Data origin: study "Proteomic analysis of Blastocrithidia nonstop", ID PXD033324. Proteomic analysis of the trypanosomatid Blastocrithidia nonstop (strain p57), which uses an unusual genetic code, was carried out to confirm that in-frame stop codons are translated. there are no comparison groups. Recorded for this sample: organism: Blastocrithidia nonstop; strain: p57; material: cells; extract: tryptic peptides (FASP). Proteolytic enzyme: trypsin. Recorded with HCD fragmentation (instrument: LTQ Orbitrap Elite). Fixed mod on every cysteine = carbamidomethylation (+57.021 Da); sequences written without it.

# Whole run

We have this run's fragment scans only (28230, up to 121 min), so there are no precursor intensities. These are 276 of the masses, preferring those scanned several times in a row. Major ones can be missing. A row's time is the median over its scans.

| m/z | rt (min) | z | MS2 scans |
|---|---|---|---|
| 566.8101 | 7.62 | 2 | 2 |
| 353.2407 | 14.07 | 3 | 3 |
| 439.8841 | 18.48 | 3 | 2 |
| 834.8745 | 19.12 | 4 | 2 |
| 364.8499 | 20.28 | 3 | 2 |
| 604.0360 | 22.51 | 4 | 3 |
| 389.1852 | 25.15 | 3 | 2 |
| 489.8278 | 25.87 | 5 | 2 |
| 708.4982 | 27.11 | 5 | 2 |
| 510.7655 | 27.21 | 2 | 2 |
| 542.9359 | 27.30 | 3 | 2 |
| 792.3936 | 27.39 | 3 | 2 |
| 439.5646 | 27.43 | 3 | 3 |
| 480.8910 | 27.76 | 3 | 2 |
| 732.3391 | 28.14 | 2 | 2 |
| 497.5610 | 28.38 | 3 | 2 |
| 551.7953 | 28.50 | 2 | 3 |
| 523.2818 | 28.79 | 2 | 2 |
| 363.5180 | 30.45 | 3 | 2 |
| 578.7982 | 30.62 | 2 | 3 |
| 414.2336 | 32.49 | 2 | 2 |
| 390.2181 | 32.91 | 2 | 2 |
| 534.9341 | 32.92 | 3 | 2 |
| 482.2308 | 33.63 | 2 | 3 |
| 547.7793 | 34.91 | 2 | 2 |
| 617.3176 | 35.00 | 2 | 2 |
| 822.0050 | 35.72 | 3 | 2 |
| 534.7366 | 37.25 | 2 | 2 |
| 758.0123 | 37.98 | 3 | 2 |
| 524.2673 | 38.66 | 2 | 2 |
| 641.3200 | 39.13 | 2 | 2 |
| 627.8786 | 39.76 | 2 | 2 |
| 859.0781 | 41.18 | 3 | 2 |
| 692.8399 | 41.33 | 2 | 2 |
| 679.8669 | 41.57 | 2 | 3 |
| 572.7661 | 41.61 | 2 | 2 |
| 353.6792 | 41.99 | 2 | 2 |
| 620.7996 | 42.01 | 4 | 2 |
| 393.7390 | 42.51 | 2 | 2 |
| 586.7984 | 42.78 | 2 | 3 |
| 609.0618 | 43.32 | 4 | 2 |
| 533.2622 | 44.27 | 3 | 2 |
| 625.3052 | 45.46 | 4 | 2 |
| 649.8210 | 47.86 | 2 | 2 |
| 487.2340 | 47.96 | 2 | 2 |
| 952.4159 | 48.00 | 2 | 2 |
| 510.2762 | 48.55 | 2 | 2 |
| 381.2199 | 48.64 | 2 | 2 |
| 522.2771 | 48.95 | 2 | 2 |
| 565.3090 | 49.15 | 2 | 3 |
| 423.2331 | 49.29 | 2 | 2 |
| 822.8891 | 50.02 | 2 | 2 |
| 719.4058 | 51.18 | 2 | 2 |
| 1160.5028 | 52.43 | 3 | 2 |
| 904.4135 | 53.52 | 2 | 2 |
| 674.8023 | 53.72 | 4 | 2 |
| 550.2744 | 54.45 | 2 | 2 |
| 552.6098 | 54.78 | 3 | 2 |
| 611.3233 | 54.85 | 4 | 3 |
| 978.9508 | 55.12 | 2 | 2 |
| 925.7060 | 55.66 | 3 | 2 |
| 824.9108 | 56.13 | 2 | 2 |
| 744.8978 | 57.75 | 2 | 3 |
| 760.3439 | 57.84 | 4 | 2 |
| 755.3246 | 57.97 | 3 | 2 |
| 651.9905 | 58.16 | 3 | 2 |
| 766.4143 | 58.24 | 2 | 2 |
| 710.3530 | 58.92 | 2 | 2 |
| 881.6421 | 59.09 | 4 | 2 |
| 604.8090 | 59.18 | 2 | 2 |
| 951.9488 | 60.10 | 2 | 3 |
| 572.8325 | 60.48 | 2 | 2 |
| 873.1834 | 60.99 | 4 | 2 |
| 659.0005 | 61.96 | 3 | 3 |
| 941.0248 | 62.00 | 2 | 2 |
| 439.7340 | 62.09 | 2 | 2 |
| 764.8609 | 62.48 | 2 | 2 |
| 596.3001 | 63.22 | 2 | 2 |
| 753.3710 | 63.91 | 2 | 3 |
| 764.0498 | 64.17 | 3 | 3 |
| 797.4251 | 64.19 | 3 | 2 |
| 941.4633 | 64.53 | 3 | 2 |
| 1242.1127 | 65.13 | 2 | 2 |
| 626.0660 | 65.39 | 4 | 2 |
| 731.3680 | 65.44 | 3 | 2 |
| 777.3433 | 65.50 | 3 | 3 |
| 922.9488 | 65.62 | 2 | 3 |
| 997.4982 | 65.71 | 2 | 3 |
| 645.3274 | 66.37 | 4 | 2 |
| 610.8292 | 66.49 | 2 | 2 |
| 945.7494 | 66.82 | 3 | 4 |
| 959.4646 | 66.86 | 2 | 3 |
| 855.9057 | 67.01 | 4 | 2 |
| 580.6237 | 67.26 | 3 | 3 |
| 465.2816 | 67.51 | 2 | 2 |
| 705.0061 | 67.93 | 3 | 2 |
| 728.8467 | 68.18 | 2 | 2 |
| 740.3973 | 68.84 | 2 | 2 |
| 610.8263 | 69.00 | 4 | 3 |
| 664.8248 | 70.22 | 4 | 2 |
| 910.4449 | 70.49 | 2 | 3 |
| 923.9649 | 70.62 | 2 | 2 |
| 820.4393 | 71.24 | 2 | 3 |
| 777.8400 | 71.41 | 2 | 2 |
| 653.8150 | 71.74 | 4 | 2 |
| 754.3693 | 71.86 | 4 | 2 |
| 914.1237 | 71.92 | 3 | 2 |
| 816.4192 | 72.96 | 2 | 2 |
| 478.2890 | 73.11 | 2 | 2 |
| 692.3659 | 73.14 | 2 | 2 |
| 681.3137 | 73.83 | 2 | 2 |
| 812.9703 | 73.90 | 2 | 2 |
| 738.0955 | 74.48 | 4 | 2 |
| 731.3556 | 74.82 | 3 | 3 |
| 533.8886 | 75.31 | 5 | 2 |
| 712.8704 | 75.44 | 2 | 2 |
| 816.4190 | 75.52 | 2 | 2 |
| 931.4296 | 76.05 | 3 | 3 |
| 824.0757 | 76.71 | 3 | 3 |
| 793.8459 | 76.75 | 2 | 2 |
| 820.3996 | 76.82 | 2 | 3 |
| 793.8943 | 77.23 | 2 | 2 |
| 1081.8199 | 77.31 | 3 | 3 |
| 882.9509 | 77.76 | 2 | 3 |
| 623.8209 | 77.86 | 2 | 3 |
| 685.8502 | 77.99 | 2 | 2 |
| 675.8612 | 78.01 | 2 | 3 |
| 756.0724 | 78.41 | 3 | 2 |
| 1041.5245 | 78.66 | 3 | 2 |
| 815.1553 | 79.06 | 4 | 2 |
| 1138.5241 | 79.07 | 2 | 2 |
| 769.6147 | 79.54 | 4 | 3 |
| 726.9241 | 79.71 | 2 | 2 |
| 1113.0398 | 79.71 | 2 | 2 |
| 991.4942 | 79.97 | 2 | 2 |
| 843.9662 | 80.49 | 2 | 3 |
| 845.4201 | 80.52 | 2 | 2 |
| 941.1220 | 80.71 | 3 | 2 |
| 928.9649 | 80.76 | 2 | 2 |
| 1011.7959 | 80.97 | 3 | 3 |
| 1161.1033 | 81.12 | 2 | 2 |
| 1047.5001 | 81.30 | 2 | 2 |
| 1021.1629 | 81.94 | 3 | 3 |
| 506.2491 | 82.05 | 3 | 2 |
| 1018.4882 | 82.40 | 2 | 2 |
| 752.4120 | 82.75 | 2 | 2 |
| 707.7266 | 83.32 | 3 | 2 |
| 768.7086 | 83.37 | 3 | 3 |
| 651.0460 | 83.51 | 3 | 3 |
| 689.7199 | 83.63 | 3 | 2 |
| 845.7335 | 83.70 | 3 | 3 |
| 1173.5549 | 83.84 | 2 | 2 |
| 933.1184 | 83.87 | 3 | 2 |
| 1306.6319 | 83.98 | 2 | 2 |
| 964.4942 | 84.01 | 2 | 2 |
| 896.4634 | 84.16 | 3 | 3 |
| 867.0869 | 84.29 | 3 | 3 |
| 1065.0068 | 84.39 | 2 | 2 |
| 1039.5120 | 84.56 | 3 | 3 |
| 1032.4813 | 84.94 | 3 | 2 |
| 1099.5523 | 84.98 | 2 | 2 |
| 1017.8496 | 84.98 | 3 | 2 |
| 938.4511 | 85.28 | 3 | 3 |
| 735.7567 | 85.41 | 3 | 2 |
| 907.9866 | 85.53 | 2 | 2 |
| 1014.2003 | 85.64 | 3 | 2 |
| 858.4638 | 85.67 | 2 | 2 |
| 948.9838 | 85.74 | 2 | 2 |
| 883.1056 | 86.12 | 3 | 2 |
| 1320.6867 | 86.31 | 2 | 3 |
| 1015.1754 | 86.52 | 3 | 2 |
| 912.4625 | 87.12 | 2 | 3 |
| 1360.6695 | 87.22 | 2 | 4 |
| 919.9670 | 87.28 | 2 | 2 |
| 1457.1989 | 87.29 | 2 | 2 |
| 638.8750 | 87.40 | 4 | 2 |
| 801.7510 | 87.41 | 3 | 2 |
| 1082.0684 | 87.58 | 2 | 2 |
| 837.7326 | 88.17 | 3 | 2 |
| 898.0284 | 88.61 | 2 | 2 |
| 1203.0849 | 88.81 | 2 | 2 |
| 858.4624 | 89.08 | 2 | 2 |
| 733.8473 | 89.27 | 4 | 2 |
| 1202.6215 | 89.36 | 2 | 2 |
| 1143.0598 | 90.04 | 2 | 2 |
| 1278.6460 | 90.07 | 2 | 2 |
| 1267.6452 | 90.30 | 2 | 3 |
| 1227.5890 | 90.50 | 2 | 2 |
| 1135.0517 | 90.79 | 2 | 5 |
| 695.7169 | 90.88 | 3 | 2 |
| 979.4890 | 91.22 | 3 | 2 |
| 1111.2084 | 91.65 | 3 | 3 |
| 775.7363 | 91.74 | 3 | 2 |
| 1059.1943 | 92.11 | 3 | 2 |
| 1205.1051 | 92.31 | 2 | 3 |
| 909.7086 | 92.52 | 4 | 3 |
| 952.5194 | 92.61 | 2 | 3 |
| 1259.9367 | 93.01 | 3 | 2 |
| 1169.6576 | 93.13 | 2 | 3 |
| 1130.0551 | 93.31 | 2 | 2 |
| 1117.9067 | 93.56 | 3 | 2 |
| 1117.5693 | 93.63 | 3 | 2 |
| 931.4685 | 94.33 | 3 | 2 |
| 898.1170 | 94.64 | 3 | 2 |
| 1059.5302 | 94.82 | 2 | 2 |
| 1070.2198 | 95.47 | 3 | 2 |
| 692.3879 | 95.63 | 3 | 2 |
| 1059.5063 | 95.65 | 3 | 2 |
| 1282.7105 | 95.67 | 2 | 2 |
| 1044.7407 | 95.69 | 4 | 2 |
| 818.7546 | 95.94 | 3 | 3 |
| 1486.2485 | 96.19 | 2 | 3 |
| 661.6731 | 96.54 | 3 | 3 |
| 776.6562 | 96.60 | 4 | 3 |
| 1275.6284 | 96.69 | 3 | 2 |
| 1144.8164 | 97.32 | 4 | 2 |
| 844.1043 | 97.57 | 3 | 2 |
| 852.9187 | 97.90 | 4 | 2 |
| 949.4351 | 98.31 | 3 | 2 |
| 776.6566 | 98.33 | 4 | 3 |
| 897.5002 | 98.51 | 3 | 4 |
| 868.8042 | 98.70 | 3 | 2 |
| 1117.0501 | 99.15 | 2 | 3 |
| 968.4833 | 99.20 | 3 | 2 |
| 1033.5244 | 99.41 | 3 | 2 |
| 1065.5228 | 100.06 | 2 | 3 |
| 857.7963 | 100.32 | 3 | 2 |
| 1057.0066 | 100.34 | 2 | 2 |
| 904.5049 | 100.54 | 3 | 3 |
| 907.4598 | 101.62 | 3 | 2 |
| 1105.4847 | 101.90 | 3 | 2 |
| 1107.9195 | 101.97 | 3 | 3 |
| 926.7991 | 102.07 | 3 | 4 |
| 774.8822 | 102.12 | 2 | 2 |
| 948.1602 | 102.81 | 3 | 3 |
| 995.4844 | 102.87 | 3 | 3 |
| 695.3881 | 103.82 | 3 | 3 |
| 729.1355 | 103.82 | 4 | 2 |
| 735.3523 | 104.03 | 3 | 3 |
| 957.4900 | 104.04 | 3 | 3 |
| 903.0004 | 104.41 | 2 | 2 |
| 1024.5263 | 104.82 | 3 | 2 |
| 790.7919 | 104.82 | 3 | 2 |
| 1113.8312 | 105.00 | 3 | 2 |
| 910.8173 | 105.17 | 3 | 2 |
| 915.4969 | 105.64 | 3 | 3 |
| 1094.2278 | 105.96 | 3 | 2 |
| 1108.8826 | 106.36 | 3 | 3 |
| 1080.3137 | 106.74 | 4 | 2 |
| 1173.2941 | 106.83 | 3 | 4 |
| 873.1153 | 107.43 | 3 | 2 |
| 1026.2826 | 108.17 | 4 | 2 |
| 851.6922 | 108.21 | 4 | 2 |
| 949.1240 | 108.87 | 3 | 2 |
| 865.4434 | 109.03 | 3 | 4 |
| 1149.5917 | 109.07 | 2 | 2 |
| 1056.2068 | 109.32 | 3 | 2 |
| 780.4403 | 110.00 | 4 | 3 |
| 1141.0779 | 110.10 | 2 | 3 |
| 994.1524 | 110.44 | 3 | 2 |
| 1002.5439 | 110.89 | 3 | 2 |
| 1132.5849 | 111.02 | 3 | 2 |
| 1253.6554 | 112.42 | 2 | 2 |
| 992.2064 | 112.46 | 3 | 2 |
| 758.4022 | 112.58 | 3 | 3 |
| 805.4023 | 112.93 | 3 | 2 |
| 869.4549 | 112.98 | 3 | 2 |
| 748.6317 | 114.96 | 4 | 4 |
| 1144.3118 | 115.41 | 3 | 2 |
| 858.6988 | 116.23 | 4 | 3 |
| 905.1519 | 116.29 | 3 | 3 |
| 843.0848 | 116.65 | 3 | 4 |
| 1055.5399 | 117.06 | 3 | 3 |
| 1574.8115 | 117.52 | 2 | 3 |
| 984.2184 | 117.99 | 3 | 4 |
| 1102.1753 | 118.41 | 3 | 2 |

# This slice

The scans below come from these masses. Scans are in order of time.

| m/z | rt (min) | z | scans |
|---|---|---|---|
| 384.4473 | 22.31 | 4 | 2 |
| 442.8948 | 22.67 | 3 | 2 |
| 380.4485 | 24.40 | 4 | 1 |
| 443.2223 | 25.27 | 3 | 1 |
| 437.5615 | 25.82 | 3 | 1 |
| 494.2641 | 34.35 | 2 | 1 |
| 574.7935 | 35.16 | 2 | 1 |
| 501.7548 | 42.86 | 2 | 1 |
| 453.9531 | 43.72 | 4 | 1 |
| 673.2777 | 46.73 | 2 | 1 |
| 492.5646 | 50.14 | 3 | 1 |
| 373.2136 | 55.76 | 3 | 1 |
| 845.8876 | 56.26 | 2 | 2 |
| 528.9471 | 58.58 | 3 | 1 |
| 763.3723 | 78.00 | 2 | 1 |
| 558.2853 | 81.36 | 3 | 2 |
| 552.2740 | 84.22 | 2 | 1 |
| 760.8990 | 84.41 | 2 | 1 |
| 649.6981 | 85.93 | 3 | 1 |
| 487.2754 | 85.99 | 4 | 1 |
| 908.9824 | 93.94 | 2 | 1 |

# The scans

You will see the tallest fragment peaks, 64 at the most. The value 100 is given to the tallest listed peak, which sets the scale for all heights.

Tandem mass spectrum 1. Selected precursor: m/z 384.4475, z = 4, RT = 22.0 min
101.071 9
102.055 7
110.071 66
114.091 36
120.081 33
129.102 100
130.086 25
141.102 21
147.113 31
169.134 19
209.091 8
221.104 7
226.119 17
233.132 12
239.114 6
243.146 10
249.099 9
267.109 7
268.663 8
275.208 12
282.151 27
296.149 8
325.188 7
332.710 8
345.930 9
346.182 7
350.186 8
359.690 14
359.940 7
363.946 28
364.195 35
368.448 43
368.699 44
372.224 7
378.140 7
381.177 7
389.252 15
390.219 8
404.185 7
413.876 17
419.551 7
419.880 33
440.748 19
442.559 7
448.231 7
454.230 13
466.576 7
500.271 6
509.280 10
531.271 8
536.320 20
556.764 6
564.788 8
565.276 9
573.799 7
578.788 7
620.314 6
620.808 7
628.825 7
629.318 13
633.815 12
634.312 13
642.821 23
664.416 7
Putative peptide: M(ox)IQEHTDKFNKK
Est. probability: 0.99
Peak identities: 129.102 y(1)-H2O | 110.071 immonium H | 368.699 precursor-CH4SO(4+)+i | 368.448 precursor-CH4SO(4+) | 120.081 immonium F | 147.113 y(1) | 130.086 y(1)-NH3 | 536.320 y(4) | 440.748 y(7)(2+) | 389.252 y(3) | 629.318 y(10)-NH3(2+) | 454.230 b(4)-CH4SO | 233.132 a(2) | 275.208 y(2) | 509.280 y(8)(2+) | 101.071 immonium Q | 332.710 y(5)(2+) | 268.663 y(4)(2+) | 102.055 immonium E | 664.416 y(5) | 372.224 y(3)-NH3 | 628.825 y(10)-H2O(2+) | 325.188 b(3)-CH4SO | 573.799 y(9)(2+) | 500.271 y(8)-H2O(2+)

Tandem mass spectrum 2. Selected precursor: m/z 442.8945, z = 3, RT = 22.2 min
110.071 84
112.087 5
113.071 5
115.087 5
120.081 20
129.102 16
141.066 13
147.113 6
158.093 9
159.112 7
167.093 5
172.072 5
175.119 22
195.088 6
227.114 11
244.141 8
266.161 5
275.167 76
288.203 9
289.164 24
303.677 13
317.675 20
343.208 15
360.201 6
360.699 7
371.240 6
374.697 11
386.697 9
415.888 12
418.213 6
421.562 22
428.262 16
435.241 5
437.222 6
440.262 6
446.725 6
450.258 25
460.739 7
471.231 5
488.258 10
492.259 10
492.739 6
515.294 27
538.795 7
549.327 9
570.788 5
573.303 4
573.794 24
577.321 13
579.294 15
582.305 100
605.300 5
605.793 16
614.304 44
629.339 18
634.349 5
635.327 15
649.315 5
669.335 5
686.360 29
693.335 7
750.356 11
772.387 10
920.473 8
Putative peptide: VSRPHGNSGM(ox)LR
Est. probability: 0.99
Peak identities: 582.305 y(11)-CH4SO(2+) | 110.071 immonium H | 614.304 y(11)(2+) | 686.360 y(7)-CH4SO | 515.294 y(5)-CH4SO | 289.164 b(5)(2+) | 421.562 precursor-CH4SO(3+) | 175.119 y(1) | 317.675 b(6)(2+) | 629.339 y(6)-CH4SO | 428.262 y(4)-CH4SO | 605.793 y(11)-NH3(2+) | 579.294 y(5) | 343.208 b(3) | 577.321 b(5) | 374.697 b(7)(2+) | 750.356 y(7) | 492.259 y(4) | 549.327 a(5) | 158.093 y(1)-NH3 | 288.203 y(2) | 920.473 y(9)-CH4SO | 693.335 y(6) | 159.112 a(2) | 460.739 y(9)-CH4SO(2+) | 446.725 b(9)(2+) | 437.222 precursor-NH3(3+) | 371.240 y(3)-CH4SO | 418.213 b(8)(2+) | 440.262 b(4) | 492.739 y(9)(2+) | 605.300 y(11)-H2O(2+) | 112.087 immonium R-NH3 | 435.241 y(3) | 570.788 y(10)(2+)

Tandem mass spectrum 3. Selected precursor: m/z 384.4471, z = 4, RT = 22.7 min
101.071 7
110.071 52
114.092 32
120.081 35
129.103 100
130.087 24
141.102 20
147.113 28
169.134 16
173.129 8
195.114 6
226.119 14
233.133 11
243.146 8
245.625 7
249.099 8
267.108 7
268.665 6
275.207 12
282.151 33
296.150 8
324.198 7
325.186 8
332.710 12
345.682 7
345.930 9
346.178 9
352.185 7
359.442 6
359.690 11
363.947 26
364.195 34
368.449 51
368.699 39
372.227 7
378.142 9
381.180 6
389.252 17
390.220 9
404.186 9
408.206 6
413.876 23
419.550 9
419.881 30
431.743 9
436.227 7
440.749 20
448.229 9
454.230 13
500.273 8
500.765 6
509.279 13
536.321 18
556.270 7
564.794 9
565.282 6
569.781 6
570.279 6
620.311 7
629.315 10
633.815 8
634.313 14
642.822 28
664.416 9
The same precursor as scan 1. Shared peaks include that scan's y(2), y(3), y(4), y(4)(2+), y(5), y(5)(2+), y(7)(2+) and y(8)(2+).
Putative peptide: M(ox)IQEHTDKFNKK
Est. probability: 0.99
Peak identities: 129.103 y(1)-H2O | 110.071 immonium H | 368.449 precursor-CH4SO(4+) | 368.699 precursor-CH4SO(4+)+i | 120.081 immonium F | 147.113 y(1) | 130.087 y(1)-NH3 | 440.749 y(7)(2+) | 536.321 y(4) | 389.252 y(3) | 509.279 y(8)(2+) | 454.230 b(4)-CH4SO | 275.207 y(2) | 332.710 y(5)(2+) | 233.133 a(2) | 629.315 y(10)-NH3(2+) | 664.416 y(5) | 564.794 y(9)-H2O(2+) | 390.220 y(6)(2+) | 431.743 y(7)-H2O(2+) | 500.273 y(8)-H2O(2+) | 325.186 b(3)-CH4SO | 324.198 y(5)-NH3(2+) | 372.227 y(3)-NH3 | 101.071 immonium Q | 500.765 y(8)-NH3(2+) | 268.665 y(4)(2+) | 565.282 y(9)-NH3(2+)

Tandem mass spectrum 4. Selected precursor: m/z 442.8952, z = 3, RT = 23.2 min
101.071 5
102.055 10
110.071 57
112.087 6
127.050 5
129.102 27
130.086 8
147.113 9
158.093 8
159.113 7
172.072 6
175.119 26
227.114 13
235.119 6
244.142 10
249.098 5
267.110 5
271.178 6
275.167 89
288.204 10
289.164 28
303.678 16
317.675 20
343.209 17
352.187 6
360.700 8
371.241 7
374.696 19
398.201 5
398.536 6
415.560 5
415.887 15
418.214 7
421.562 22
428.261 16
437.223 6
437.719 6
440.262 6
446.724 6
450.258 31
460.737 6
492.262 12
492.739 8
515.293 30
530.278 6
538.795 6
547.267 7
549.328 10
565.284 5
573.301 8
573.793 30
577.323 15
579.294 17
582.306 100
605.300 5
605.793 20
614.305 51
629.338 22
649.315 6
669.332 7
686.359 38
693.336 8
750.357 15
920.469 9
Same precursor as scan 2. Recurring here: scan 2's y(1), y(2), y(4), y(5), y(6), y(7), y(9)(2+) and y(11)(2+).
Putative peptide: VSRPHGNSGM(ox)LR
Est. probability: 0.99
Peak identities: 582.306 y(11)-CH4SO(2+) | 110.071 immonium H | 614.305 y(11)(2+) | 686.359 y(7)-CH4SO | 515.293 y(5)-CH4SO | 289.164 b(5)(2+) | 175.119 y(1) | 629.338 y(6)-CH4SO | 421.562 precursor-CH4SO(3+) | 605.793 y(11)-NH3(2+) | 317.675 b(6)(2+) | 374.696 b(7)(2+) | 343.209 b(3) | 579.294 y(5) | 428.261 y(4)-CH4SO | 577.323 b(5) | 750.357 y(7) | 492.262 y(4) | 549.328 a(5) | 288.204 y(2) | 920.469 y(9)-CH4SO | 693.336 y(6) | 492.739 y(9)(2+) | 158.093 y(1)-NH3 | 159.113 a(2) | 371.241 y(3)-CH4SO | 418.214 b(8)(2+) | 271.178 y(2)-NH3 | 446.724 b(9)(2+) | 440.262 b(4) | 460.737 y(9)-CH4SO(2+) | 112.087 immonium R-NH3 | 437.719 b(9)-H2O(2+) | 437.223 precursor-NH3(3+) | 605.300 y(11)-H2O(2+)

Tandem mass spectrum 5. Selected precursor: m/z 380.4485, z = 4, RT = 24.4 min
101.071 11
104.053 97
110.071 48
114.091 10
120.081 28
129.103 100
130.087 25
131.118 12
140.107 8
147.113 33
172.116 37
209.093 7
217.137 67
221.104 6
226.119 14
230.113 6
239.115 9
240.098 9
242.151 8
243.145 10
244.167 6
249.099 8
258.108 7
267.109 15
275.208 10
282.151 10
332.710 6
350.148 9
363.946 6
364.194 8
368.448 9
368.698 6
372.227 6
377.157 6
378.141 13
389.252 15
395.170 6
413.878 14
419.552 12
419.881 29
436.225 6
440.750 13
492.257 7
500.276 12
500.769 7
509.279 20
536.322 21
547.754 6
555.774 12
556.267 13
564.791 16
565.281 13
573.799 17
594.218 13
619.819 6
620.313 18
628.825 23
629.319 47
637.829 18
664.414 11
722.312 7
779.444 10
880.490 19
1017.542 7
Compared with scan 3, the neutral mass is about 15.99 Da lighter. Recurring here: that scan's y(1), y(2), y(3), y(4), y(5), y(5)(2+), y(7)(2+) and y(8)(2+).
Putative peptide: MIQEHTDKFNKK
Est. probability: 0.99
Peak identities: 129.103 y(1)-H2O | 104.053 immonium M | 217.137 a(2) | 110.071 immonium H | 629.319 y(10)-NH3(2+) | 147.113 y(1) | 120.081 immonium F | 130.087 y(1)-NH3 | 628.825 y(10)-H2O(2+) | 536.322 y(4) | 509.279 y(8)(2+) | 880.490 y(7) | 637.829 y(10)(2+) | 573.799 y(9)(2+) | 564.791 y(9)-H2O(2+) | 389.252 y(3) | 267.109 internal EH | 440.750 y(7)(2+) | 565.281 y(9)-NH3(2+) | 500.276 y(8)-H2O(2+) | 101.071 immonium Q | 664.414 y(5) | 779.444 y(6) | 275.208 y(2) | 243.145 internal NK | 239.115 internal HT | 240.098 internal QE-H2O | 249.099 internal EH-H2O | 242.151 internal IQ | 1017.542 y(8) | 500.769 y(8)-NH3(2+) | 258.108 internal QE | 221.104 internal HT-H2O | 395.170 internal QEH | 230.113 internal QE-CO | 372.227 y(3)-NH3 | 332.710 y(5)(2+) | 377.157 internal QEH-H2O

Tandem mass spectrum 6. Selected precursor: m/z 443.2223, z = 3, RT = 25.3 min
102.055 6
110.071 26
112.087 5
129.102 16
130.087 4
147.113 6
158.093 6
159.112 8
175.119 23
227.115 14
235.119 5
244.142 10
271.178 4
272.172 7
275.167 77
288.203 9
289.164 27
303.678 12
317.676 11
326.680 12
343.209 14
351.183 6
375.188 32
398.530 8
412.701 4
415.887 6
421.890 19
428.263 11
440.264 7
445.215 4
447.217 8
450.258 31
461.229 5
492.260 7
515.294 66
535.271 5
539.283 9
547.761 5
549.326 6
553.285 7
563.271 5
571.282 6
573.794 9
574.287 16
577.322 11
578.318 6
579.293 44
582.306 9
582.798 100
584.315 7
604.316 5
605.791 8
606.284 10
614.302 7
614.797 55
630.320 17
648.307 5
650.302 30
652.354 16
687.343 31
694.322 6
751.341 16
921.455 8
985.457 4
Relative to scan 4, this peptide measures about 0.98 Da heavier. Shared peaks include that scan's b(4), b(5), b(5)(2+), b(6)(2+), y(1), y(2), y(4) and y(5). Shifted by that mass, divided by the ion's charge: scan 4's b(7)(2+) to 375.188, b(9)(2+) to 447.217, y(6) to 694.322, y(7) to 751.341, y(11)(2+) to 614.797.
Putative peptide: VSRPHGN(deam)SGM(ox)LR
Est. probability: 0.99
Peak identities: 582.798 y(11)-CH4SO(2+) | 515.294 y(5)-CH4SO | 614.797 y(11)(2+) | 579.293 y(5) | 375.188 b(7)(2+) | 687.343 y(7)-CH4SO | 289.164 b(5)(2+) | 110.071 immonium H | 175.119 y(1) | 421.890 precursor-CH4SO(3+) | 630.320 y(6)-CH4SO | 751.341 y(7) | 343.209 b(3) | 428.263 y(4)-CH4SO | 317.676 b(6)(2+) | 577.322 b(5) | 606.284 y(11)-NH3(2+) | 539.283 y(10)-CH4SO(2+) | 288.203 y(2) | 159.112 a(2) | 921.455 y(9)-CH4SO | 605.791 y(11)-H2O(2+) | 447.217 b(9)(2+) | 492.260 y(4) | 440.264 b(4) | 158.093 y(1)-NH3 | 571.282 y(10)(2+) | 549.326 a(5) | 694.322 y(6) | 112.087 immonium R-NH3 | 271.178 y(2)-NH3 | 985.457 y(9)

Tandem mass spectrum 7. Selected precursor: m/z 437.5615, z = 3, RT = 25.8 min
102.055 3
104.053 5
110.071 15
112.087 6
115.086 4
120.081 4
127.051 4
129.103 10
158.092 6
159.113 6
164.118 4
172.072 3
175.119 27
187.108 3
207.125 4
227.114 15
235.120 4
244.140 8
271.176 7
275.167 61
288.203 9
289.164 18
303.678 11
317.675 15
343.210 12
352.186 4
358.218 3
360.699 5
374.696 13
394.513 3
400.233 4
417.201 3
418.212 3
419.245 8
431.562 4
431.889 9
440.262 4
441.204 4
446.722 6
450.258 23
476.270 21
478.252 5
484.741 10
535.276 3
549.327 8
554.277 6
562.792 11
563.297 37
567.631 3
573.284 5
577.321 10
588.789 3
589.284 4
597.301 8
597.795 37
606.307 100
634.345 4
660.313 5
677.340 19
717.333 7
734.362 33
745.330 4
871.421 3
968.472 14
Against scan 2, the neutral mass is about 16.00 Da lighter. Recurring here: scan 2's b(5), b(5)(2+), b(6)(2+), b(7)(2+), b(8)(2+), b(9)(2+), y(1) and y(2). Shifted by that mass: scan 2's y(3) to 419.245, y(4) to 476.270, y(5) to 563.297, y(6) to 677.340, y(7) to 734.362.
Putative peptide: VSRPHGNSGMLR
Est. probability: 0.99
Peak identities: 606.307 y(11)(2+) | 597.795 y(11)-NH3(2+) | 563.297 y(5) | 734.362 y(7) | 175.119 y(1) | 476.270 y(4) | 677.340 y(6) | 289.164 b(5)(2+) | 110.071 immonium H | 317.675 b(6)(2+) | 968.472 y(9) | 374.696 b(7)(2+) | 343.210 b(3) | 562.792 y(10)(2+) | 577.321 b(5) | 484.741 y(9)(2+) | 288.203 y(2) | 431.889 precursor-NH3(3+) | 419.245 y(3) | 244.140 internal SR | 597.301 y(11)-H2O(2+) | 549.327 a(5) | 717.333 y(7)-NH3 | 271.176 y(2)-NH3 | 112.087 immonium R-NH3 | 446.722 b(9)(2+) | 159.113 a(2) | 554.277 y(10)-NH3(2+) | 158.092 y(1)-NH3 | 104.053 immonium M | 660.313 y(6)-NH3 | 478.252 internal SRPH | 235.120 internal PH | 440.262 b(4) | 431.562 precursor-H2O(3+) | 207.125 internal PH-CO | 634.345 b(6) | 172.072 internal GN | 187.108 b(2) | 418.212 b(8)(2+) | 871.421 y(8)

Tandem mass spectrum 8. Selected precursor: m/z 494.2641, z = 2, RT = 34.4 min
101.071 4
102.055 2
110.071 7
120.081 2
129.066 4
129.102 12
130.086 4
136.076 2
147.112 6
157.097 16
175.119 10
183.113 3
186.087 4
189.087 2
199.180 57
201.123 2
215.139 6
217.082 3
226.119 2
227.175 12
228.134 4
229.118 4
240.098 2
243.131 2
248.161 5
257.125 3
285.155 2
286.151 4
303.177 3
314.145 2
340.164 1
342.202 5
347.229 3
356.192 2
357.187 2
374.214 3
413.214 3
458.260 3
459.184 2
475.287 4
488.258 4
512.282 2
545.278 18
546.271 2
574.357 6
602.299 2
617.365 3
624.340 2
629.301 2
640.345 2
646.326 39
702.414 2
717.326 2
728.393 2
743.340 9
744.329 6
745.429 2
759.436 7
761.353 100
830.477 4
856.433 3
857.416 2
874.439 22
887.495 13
Putative peptide: LLDTGNAQR
Est. probability: 0.99
Peak identities: 761.353 y(7) | 199.180 a(2) | 646.326 y(6) | 874.439 y(8) | 545.278 y(5) | 227.175 b(2) | 175.119 y(1) | 743.340 y(7)-H2O | 744.329 y(7)-NH3 | 342.202 b(3) | 186.087 internal NA | 101.071 immonium Q | 229.118 internal LD | 488.258 y(4) | 286.151 y(2)-NH3 | 856.433 y(8)-H2O | 374.214 y(3) | 217.082 internal DT | 303.177 y(2) | 357.187 y(3)-NH3 | 201.123 internal LD-CO | 314.145 internal NAQ | 189.087 internal DT-CO | 857.416 y(8)-NH3 | 629.301 y(6)-NH3

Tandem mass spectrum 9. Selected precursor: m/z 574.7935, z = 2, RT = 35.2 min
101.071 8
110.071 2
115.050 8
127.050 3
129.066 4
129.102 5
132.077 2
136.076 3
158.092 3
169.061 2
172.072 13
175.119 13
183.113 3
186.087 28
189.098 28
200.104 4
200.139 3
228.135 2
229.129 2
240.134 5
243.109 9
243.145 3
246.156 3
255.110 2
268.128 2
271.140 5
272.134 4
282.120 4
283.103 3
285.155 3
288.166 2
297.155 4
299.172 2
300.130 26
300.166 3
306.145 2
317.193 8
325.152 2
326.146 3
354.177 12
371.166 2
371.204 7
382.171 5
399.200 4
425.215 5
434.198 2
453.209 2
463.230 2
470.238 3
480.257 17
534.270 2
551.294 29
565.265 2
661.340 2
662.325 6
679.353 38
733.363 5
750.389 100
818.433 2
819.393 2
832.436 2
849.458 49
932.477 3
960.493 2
Putative peptide: GGGQVAQAYAAR
Est. probability: 0.99
Peak identities: 750.389 y(7) | 849.458 y(8) | 679.353 y(6) | 551.294 y(5) | 186.087 internal GQ | 300.130 b(4) | 480.257 y(4) | 175.119 y(1) | 172.072 b(3) | 243.109 internal GGQ | 317.193 y(3) | 101.071 immonium Q | 115.050 b(2) | 371.204 a(5) | 662.325 y(6)-NH3 | 733.363 y(7)-NH3 | 271.140 internal AQA | 382.171 b(5)-NH3 | 399.200 b(5) | 282.120 b(4)-H2O | 200.104 internal AQ | 272.134 a(4) | 158.092 y(1)-NH3 | 283.103 b(4)-NH3 | 246.156 y(2) | 285.155 internal GQV | 200.139 internal QV-CO | 470.238 b(6) | 300.166 y(3)-NH3 | 136.076 immonium Y | 306.145 internal AYA | 229.129 y(2)-NH3 | 960.493 y(9)-NH3 | 453.209 b(6)-NH3 | 228.135 internal QV | 832.436 y(8)-NH3 | 463.230 y(4)-NH3 | 534.270 y(5)-NH3 | 299.172 internal QVA

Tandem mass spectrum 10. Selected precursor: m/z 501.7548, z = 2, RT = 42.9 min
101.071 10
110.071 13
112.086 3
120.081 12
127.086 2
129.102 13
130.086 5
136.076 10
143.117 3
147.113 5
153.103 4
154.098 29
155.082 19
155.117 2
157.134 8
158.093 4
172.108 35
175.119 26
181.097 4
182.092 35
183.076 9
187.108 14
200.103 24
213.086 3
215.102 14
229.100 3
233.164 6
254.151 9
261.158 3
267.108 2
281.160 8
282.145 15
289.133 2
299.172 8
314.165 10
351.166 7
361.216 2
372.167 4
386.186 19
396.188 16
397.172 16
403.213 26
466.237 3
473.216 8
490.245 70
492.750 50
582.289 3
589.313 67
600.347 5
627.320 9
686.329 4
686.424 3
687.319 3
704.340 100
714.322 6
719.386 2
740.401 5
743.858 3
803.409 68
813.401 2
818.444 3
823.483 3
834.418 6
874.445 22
Putative peptide: QAVDVSPMR
Est. probability: 0.99
Peak identities: 704.340 y(6) | 490.245 y(4) | 803.409 y(7) | 589.313 y(5) | 492.750 precursor-H2O(2+) | 172.108 a(2) | 182.092 b(2)-H2O | 175.119 y(1) | 403.213 y(3) | 200.103 b(2) | 874.445 y(8) | 386.186 y(3)-NH3 | 396.188 b(4)-H2O | 397.172 b(4)-NH3 | 282.145 b(3)-NH3 | 187.108 internal VS | 215.102 internal VD | 101.071 a(1) | 183.076 b(2)-NH3 | 473.216 y(4)-NH3 | 281.160 b(3)-H2O | 299.172 b(3) | 686.329 y(6)-H2O | 158.093 y(1)-NH3 | 582.289 b(6)-H2O | 229.100 internal PM | 112.086 immonium R-NH3 | 687.319 y(6)-NH3 | 289.133 y(2)-NH3

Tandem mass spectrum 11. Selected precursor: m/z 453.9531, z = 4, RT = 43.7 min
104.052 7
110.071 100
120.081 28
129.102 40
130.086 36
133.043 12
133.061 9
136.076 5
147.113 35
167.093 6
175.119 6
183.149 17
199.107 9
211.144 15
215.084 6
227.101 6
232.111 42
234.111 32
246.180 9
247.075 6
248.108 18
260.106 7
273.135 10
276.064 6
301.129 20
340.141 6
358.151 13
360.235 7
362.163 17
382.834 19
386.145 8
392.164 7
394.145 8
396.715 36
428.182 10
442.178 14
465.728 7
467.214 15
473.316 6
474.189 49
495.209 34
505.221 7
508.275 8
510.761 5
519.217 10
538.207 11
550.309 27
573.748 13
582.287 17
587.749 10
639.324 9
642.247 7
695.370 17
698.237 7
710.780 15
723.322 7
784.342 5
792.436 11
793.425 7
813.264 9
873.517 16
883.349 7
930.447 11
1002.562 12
Putative peptide: HYGHIDCPGHMDFVK
Est. probability: 0.99
Peak identities: 110.071 immonium H | 474.189 b(12)(3+) | 129.102 y(1)-H2O | 130.086 y(1)-NH3 | 147.113 y(1) | 495.209 b(4) | 120.081 immonium F | 301.129 b(2) | 248.108 b(4)(2+) | 362.163 b(6)(2+) | 710.780 b(12)(2+) | 467.214 a(4) | 442.178 b(7)(2+) | 358.151 b(3) | 133.043 immonium C(cam) | 930.447 y(8) | 538.207 internal PGHMD | 519.217 b(9)(2+) | 273.135 a(2) | 587.749 b(10)(2+) | 246.180 y(2) | 394.145 internal MDF | 508.275 y(4) | 465.728 y(8)(2+) | 723.322 b(6) | 104.052 immonium M | 392.164 b(10)(3+) | 883.349 b(7) | 340.141 b(3)-H2O | 247.075 internal MD | 276.064 internal DC | 136.076 immonium Y

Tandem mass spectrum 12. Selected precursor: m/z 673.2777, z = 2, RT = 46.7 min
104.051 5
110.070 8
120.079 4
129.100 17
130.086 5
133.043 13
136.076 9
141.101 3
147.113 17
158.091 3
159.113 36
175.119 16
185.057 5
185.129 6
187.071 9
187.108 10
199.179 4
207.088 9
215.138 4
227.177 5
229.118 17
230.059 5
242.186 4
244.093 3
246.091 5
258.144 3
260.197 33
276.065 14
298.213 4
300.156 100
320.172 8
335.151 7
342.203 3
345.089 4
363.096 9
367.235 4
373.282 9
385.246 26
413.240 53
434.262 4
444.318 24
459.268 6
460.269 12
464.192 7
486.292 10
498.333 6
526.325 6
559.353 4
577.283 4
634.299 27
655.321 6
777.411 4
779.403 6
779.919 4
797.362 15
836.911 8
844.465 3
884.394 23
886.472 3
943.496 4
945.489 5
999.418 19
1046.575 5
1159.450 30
Putative peptide: SVCDSYGIECR
Est. probability: 0.99
Peak identities: 300.156 internal GIE | 159.113 a(2) | 1159.450 y(9) | 634.299 y(5) | 884.394 y(7) | 999.418 y(8) | 175.119 y(1) | 797.362 y(6) | 133.043 immonium C(cam) | 187.108 b(2) | 363.096 internal CDS | 136.076 immonium Y | 335.151 y(2) | 464.192 y(3) | 345.089 internal CDS-H2O | 158.091 y(1)-NH3

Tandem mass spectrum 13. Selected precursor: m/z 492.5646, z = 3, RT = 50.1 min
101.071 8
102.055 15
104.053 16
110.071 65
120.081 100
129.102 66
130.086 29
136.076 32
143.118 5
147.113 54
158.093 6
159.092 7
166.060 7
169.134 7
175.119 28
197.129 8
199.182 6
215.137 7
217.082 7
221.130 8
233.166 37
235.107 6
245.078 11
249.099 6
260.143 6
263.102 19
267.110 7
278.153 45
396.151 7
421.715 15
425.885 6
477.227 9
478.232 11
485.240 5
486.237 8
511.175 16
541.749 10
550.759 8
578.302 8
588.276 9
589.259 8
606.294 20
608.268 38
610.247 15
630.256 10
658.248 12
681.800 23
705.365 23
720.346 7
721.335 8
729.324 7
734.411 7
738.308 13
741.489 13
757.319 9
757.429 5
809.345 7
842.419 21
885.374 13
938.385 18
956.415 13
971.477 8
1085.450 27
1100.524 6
Putative peptide: IFDEEHVQAEMK
Est. probability: 0.99
Peak identities: 120.081 immonium F | 129.102 y(1)-H2O | 110.071 immonium H | 147.113 y(1) | 278.153 y(2) | 608.268 y(10)(2+) | 233.166 a(2) | 130.086 y(1)-NH3 | 681.800 y(11)(2+) | 705.365 y(6) | 842.419 y(7) | 606.294 y(5) | 263.102 internal FD | 104.053 immonium M | 102.055 immonium E | 421.715 y(7)(2+) | 478.232 y(4) | 245.078 internal DE | 541.749 y(9)-H2O(2+) | 588.276 y(5)-H2O | 477.227 y(8)-H2O(2+) | 550.759 y(9)(2+) | 486.237 y(8)(2+) | 101.071 immonium Q | 589.259 y(5)-NH3 | 971.477 y(8) | 396.151 internal EEH | 267.110 internal EH | 217.082 internal DE-CO | 249.099 internal EH-H2O | 260.143 y(2)-H2O | 235.107 internal FD-CO | 1100.524 y(9)

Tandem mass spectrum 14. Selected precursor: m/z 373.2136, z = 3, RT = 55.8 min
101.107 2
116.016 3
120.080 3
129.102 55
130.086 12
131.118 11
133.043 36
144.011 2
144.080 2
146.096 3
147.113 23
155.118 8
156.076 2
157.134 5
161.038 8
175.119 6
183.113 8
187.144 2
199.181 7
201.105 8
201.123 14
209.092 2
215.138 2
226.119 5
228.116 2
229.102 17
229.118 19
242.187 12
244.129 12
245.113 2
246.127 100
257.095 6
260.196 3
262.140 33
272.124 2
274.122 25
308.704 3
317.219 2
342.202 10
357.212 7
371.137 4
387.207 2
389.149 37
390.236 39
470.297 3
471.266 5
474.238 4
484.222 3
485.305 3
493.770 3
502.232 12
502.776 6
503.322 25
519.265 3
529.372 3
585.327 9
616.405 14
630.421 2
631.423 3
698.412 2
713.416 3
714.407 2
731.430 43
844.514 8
Putative peptide: ICLDIIKDK
Est. probability: 0.98
Peak identities: 246.127 a(2) | 129.102 y(1)-H2O | 731.430 y(6) | 390.236 y(3) | 389.149 internal CLD | 133.043 immonium C(cam) | 262.140 y(2) | 274.122 b(2) | 503.322 y(4) | 147.113 y(1) | 229.118 internal LD | 616.405 y(5) | 201.123 internal LD-CO | 130.086 y(1)-NH3 | 502.232 b(4) | 244.129 y(2)-H2O | 242.187 internal IK | 342.202 internal LDI | 844.514 y(7) | 357.212 y(6)-H2O(2+) | 502.776 y(8)(2+) | 474.238 a(4) | 493.770 y(8)-H2O(2+) | 713.416 y(6)-H2O | 485.305 y(4)-H2O | 308.704 y(5)(2+) | 470.297 internal DIIK | 484.222 b(4)-H2O | 714.407 y(6)-NH3 | 245.113 y(2)-NH3 | 101.107 immonium K | 387.207 b(3)

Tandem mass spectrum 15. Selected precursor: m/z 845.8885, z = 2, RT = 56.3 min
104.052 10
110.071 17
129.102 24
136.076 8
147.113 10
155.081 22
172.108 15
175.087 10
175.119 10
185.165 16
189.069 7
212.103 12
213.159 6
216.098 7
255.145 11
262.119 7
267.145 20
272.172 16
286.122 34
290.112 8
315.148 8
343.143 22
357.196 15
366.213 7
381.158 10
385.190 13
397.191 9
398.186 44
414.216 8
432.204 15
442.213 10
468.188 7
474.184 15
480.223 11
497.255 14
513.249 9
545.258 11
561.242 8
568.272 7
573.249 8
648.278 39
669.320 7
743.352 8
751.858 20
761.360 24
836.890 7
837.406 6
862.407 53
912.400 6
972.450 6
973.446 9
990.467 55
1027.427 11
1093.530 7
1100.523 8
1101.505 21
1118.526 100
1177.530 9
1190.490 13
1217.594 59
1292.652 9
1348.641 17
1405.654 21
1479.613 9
Putative peptide: MGPGMVQQTISECPR
Est. probability: 0.99
Peak identities: 1118.526 y(9) | 1217.594 y(10) | 990.467 y(8) | 862.407 y(7) | 648.278 y(5) | 286.122 b(3) | 761.360 y(6) | 155.081 internal GP | 343.143 b(4) | 1101.505 y(9)-NH3 | 1405.654 y(12) | 751.858 y(13)(2+) | 1348.641 y(11) | 272.172 y(2) | 474.184 b(5) | 432.204 y(3) | 385.190 internal PGMV | 212.103 internal GPG | 545.258 a(6) | 255.145 y(2)-NH3 | 104.052 immonium M | 175.119 y(1) | 973.446 y(8)-NH3 | 513.249 internal PGMVQ | 315.148 a(4) | 561.242 y(4) | 1100.523 y(9)-H2O | 743.352 y(6)-H2O | 573.249 b(6) | 189.069 b(2) | 836.890 precursor-H2O(2+) | 912.400 b(9)-H2O | 972.450 y(8)-H2O

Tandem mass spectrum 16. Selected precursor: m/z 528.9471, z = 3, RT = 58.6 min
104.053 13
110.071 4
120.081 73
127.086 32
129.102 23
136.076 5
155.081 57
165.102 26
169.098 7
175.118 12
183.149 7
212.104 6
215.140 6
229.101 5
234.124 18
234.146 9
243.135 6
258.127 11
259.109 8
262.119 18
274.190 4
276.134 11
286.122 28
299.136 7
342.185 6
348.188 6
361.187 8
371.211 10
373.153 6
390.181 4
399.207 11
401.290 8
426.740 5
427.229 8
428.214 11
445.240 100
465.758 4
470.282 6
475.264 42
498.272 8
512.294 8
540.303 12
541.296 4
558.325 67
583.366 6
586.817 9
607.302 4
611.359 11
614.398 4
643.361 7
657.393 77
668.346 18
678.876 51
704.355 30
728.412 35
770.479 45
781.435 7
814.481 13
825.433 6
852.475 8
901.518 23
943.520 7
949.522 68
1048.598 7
Putative peptide: FQNFVPAIQHEVR
Est. probability: 0.99
Peak identities: 120.081 immonium F | 949.522 y(8) | 475.264 y(8)(2+) | 668.346 y(5) | 175.118 y(1) | 276.134 b(2) | 258.127 b(2)-H2O | 361.187 internal NFV | 259.109 b(2)-NH3 | 852.475 y(7) | 781.435 y(6) | 1048.598 y(9) | 373.153 b(3)-NH3 | 426.740 y(7)(2+) | 110.071 immonium H | 390.181 b(3) | 274.190 y(2)

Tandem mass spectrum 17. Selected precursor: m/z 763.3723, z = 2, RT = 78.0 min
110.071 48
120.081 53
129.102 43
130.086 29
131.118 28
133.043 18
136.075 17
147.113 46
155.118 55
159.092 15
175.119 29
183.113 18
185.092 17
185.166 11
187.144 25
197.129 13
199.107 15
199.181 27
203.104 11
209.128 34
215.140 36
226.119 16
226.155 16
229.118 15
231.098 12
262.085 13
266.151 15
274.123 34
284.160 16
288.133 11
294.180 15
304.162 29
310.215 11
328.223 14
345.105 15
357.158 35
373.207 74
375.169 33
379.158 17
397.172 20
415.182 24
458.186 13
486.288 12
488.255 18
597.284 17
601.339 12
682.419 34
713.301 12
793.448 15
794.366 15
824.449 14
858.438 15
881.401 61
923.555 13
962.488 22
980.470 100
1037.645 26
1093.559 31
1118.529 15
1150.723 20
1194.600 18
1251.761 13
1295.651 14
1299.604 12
Putative peptide: ETTTIVSFLDDER
Est. probability: 0.99
Peak identities: 980.470 y(8) | 881.401 y(7) | 120.081 immonium F | 1093.559 y(9) | 304.162 y(2) | 175.119 y(1) | 415.182 b(4)-H2O | 1194.600 y(10) | 794.366 y(6) | 1295.651 y(11) | 231.098 b(2) | 203.104 a(2)

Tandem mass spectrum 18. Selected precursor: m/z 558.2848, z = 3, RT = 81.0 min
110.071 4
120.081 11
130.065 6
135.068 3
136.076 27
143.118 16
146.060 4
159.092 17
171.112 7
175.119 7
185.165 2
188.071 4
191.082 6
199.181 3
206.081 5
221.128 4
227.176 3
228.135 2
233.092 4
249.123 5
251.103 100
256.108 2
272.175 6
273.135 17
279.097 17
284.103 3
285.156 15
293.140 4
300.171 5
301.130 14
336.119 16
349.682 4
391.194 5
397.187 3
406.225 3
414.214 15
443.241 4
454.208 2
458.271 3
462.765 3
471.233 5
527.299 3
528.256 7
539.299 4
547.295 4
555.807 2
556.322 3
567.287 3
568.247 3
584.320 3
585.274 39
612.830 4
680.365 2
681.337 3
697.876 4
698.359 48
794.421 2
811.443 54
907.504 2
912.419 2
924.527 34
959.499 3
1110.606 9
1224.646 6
Putative peptide: DYGINWLILGHSER
Est. probability: 0.99
Peak identities: 251.103 a(2) | 811.443 y(7) | 698.359 y(6) | 585.274 y(5) | 924.527 y(8) | 136.076 immonium Y | 159.092 immonium W | 273.135 internal NW-CO | 279.097 b(2) | 336.119 b(3) | 143.118 internal GI-CO | 285.156 internal GIN | 414.214 internal INW | 301.130 internal NW | 1110.606 y(9) | 171.112 internal GI | 528.256 y(4) | 175.119 y(1) | 272.175 internal WL-CO | 1224.646 y(10) | 391.194 y(3) | 471.233 internal GINW | 300.171 internal WL | 349.682 y(6)(2+) | 110.071 immonium H | 612.830 y(10)(2+) | 697.876 y(12)(2+) | 547.295 y(9)-NH3(2+) | 293.140 y(5)(2+) | 681.337 y(6)-NH3 | 199.181 internal LI-CO | 462.765 y(8)(2+) | 406.225 y(7)(2+) | 527.299 internal INWL | 568.247 y(5)-NH3 | 227.176 internal LI | 555.807 y(9)(2+) | 794.421 y(7)-NH3 | 228.135 internal IN | 907.504 y(8)-NH3

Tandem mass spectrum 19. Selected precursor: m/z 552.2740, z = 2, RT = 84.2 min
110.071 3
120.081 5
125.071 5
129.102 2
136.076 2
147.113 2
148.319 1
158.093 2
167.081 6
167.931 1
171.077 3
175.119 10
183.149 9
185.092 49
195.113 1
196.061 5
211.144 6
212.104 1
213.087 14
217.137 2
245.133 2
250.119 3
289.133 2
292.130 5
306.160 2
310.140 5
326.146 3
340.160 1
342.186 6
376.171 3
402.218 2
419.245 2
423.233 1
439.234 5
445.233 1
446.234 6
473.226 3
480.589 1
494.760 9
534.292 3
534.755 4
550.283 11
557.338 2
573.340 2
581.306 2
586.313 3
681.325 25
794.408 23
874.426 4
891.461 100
Putative peptide: DPPLMMLMR
Est. probability: 0.99
Peak identities: 891.461 y(7) | 185.092 a(2) | 681.325 y(5) | 794.408 y(6) | 213.087 b(2) | 550.283 y(4) | 175.119 y(1) | 183.149 internal PL-CO | 494.760 y(8)(2+) | 211.144 internal PL | 446.234 y(7)(2+) | 342.186 internal PLM | 310.140 b(3) | 292.130 b(3)-H2O | 439.234 internal PPLM | 473.226 internal PLMM | 586.313 internal PLMML | 376.171 internal LMM | 245.133 internal LM | 419.245 y(3) | 306.160 y(2) | 402.218 y(3)-NH3 | 158.093 y(1)-NH3 | 289.133 y(2)-NH3 | 217.137 internal LM-CO | 195.113 internal PP

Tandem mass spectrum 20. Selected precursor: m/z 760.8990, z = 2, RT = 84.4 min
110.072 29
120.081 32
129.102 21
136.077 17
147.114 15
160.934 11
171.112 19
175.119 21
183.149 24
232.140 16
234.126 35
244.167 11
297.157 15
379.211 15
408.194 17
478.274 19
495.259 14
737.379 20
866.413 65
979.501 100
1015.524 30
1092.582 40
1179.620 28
Putative peptide: LGGNSLLECVVFGR
Est. probability: 0.99
Peak identities: 979.501 y(8) | 866.413 y(7) | 1092.582 y(9) | 120.081 immonium F | 1179.620 y(10) | 175.119 y(1) | 737.379 y(6) | 478.274 y(4) | 171.112 b(2) | 232.140 y(2) | 379.211 y(3)

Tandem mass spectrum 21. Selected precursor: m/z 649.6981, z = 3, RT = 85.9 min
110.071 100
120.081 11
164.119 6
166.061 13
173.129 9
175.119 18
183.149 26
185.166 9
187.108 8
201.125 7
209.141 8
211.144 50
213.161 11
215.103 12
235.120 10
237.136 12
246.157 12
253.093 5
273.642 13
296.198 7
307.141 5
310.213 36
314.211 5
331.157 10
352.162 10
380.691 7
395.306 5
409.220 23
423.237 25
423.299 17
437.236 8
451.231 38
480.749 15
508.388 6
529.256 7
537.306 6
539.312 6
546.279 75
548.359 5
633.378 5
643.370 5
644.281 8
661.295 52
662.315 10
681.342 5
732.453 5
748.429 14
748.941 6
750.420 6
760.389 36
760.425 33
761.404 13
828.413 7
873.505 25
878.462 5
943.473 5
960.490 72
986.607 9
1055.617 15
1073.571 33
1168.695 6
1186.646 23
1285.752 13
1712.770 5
Putative peptide: VDVHPLVLLSLVDHYAR with an M+1 precursor
Est. probability: 0.99
Peak identities: 110.071 immonium H | 546.279 y(4) | 960.490 y(8) | 661.295 y(5) | 211.144 internal PL | 451.231 b(4) | 310.213 internal PLV | 760.425 b(7) | 1073.571 y(9) | 183.149 internal PL-CO | 873.505 b(8) | 423.237 a(4) | 1186.646 y(10) | 409.220 y(3) | 175.119 y(1) | 423.299 internal PLVL | 1055.617 b(10)-H2O | 480.749 y(8)(2+) | 748.429 y(13)(2+) | 273.642 y(4)(2+) | 237.136 internal VH | 246.157 y(2) | 215.103 b(2) | 213.161 internal LV | 331.157 y(5)(2+) | 235.120 internal HP | 352.162 internal DVH | 185.166 internal LV-CO | 173.129 internal LS-CO | 986.607 b(9) | 644.281 y(5)-NH3 | 209.141 internal VH-CO | 187.108 a(2) | 437.236 y(7)(2+) | 380.691 y(6)(2+) | 201.125 internal LS | 529.256 y(4)-NH3 | 1168.695 b(11)-H2O | 643.370 y(11)(2+) | 253.093 internal DH | 943.473 y(8)-NH3

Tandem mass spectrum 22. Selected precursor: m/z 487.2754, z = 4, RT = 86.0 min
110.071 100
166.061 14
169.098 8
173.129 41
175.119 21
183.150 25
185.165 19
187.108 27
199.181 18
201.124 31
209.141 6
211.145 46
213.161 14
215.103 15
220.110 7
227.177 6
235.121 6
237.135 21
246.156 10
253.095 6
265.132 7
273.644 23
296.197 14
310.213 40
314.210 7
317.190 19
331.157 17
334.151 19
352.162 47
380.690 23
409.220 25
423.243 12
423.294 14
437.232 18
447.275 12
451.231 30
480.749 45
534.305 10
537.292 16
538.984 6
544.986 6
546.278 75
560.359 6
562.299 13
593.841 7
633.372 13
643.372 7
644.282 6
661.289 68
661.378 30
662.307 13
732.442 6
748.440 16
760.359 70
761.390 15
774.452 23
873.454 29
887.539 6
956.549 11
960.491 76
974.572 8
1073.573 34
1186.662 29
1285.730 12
Putative peptide: VDVHPLVLLSLVDHYAR
Est. probability: 0.99
Peak identities: 110.071 immonium H | 960.491 y(8) | 546.278 y(4) | 352.162 internal DVH | 211.145 internal PL | 480.749 y(8)(2+) | 173.129 internal LS-CO | 310.213 internal PLV | 1073.573 y(9) | 201.124 internal LS | 661.378 b(6) | 451.231 b(4) | 1186.662 y(10) | 873.454 y(7) | 187.108 a(2) | 409.220 y(3) | 183.150 internal PL-CO | 380.690 y(6)(2+) | 273.644 y(4)(2+) | 175.119 y(1) | 237.135 internal VH | 185.165 internal LV-CO | 437.232 y(7)(2+) | 199.181 internal LL-CO | 331.157 y(5)(2+) | 537.292 y(9)(2+) | 748.440 y(13)(2+) | 215.103 b(2) | 213.161 internal LV | 423.294 internal PLVL | 296.197 internal LLS-H2O | 633.372 a(6) | 1285.730 y(11) | 447.275 internal VHPL | 246.156 y(2) | 265.132 y(4)-NH3(2+) | 643.372 y(11)(2+) | 314.210 internal LLS | 593.841 y(10)(2+) | 209.141 internal VH-CO | 644.282 y(5)-NH3 | 235.121 internal HP | 227.177 internal LL | 253.095 internal DH | 544.986 y(14)(3+)

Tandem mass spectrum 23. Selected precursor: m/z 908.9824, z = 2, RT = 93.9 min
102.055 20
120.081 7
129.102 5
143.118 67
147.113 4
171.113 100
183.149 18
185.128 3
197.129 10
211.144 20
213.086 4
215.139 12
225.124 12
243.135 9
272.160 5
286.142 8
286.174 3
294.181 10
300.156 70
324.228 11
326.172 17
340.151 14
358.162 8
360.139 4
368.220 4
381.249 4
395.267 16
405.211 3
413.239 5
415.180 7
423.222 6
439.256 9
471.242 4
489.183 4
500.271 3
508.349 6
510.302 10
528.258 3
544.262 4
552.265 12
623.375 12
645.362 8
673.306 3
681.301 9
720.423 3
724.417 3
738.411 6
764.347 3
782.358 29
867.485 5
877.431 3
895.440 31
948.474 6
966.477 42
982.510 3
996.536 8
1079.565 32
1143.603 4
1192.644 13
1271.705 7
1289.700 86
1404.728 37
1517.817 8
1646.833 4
Putative peptide: GLEIDPLLALTEEEFK
Est. probability: 0.99
Peak identities: 171.113 b(2) | 1289.700 y(11) | 300.156 b(3) | 143.118 a(2) | 966.477 y(8) | 1404.728 y(12) | 1079.565 y(9) | 895.440 y(7) | 782.358 y(6) | 211.144 internal PL | 102.055 immonium E | 183.149 internal PL-CO | 326.172 internal IDP | 395.267 internal PLLA | 340.151 internal EID-H2O | 1192.644 y(10) | 552.265 y(4) | 225.124 internal LE-H2O | 215.139 internal LT | 324.228 internal PLL | 294.181 y(2) | 197.129 internal LT-H2O | 439.256 internal IDPL | 681.301 y(5) | 243.135 internal LE | 358.162 internal EID | 1517.817 y(13) | 120.081 immonium F | 738.411 b(7) | 508.349 internal PLLAL | 423.222 y(3) | 948.474 y(8)-H2O | 272.160 a(3) | 129.102 y(1)-H2O | 413.239 b(4) | 360.139 internal TEE | 213.086 internal DP | 471.242 internal LEID | 147.113 y(1) | 489.183 internal TEEE | 877.431 y(7)-H2O | 185.128 internal LA | 764.347 y(6)-H2O | 286.174 internal ALT | 405.211 y(3)-H2O

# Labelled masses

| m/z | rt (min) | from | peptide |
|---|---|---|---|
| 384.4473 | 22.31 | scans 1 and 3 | M(ox)IQEHTDKFNKK |
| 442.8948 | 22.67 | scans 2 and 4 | VSRPHGNSGM(ox)LR |
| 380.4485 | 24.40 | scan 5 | MIQEHTDKFNKK |
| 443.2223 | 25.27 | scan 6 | VSRPHGN(deam)SGM(ox)LR |
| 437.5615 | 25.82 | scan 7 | VSRPHGNSGMLR |
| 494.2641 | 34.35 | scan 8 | LLDTGNAQR |
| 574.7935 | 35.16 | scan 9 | GGGQVAQAYAAR |
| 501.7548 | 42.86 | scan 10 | QAVDVSPMR |
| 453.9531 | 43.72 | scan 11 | HYGHIDCPGHMDFVK |
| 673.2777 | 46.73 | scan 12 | SVCDSYGIECR |
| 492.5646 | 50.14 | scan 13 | IFDEEHVQAEMK |
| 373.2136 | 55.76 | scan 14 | ICLDIIKDK |
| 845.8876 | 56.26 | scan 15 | MGPGMVQQTISECPR |
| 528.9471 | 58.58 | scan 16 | FQNFVPAIQHEVR |
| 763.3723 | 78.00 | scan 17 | ETTTIVSFLDDER |
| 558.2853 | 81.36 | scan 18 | DYGINWLILGHSER |
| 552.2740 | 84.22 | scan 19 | DPPLMMLMR |
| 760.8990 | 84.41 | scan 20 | LGGNSLLECVVFGR |
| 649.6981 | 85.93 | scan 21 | VDVHPLVLLSLVDHYAR with an M+1 precursor |
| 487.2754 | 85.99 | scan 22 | VDVHPLVLLSLVDHYAR |
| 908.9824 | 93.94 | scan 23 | GLEIDPLLALTEEEFK |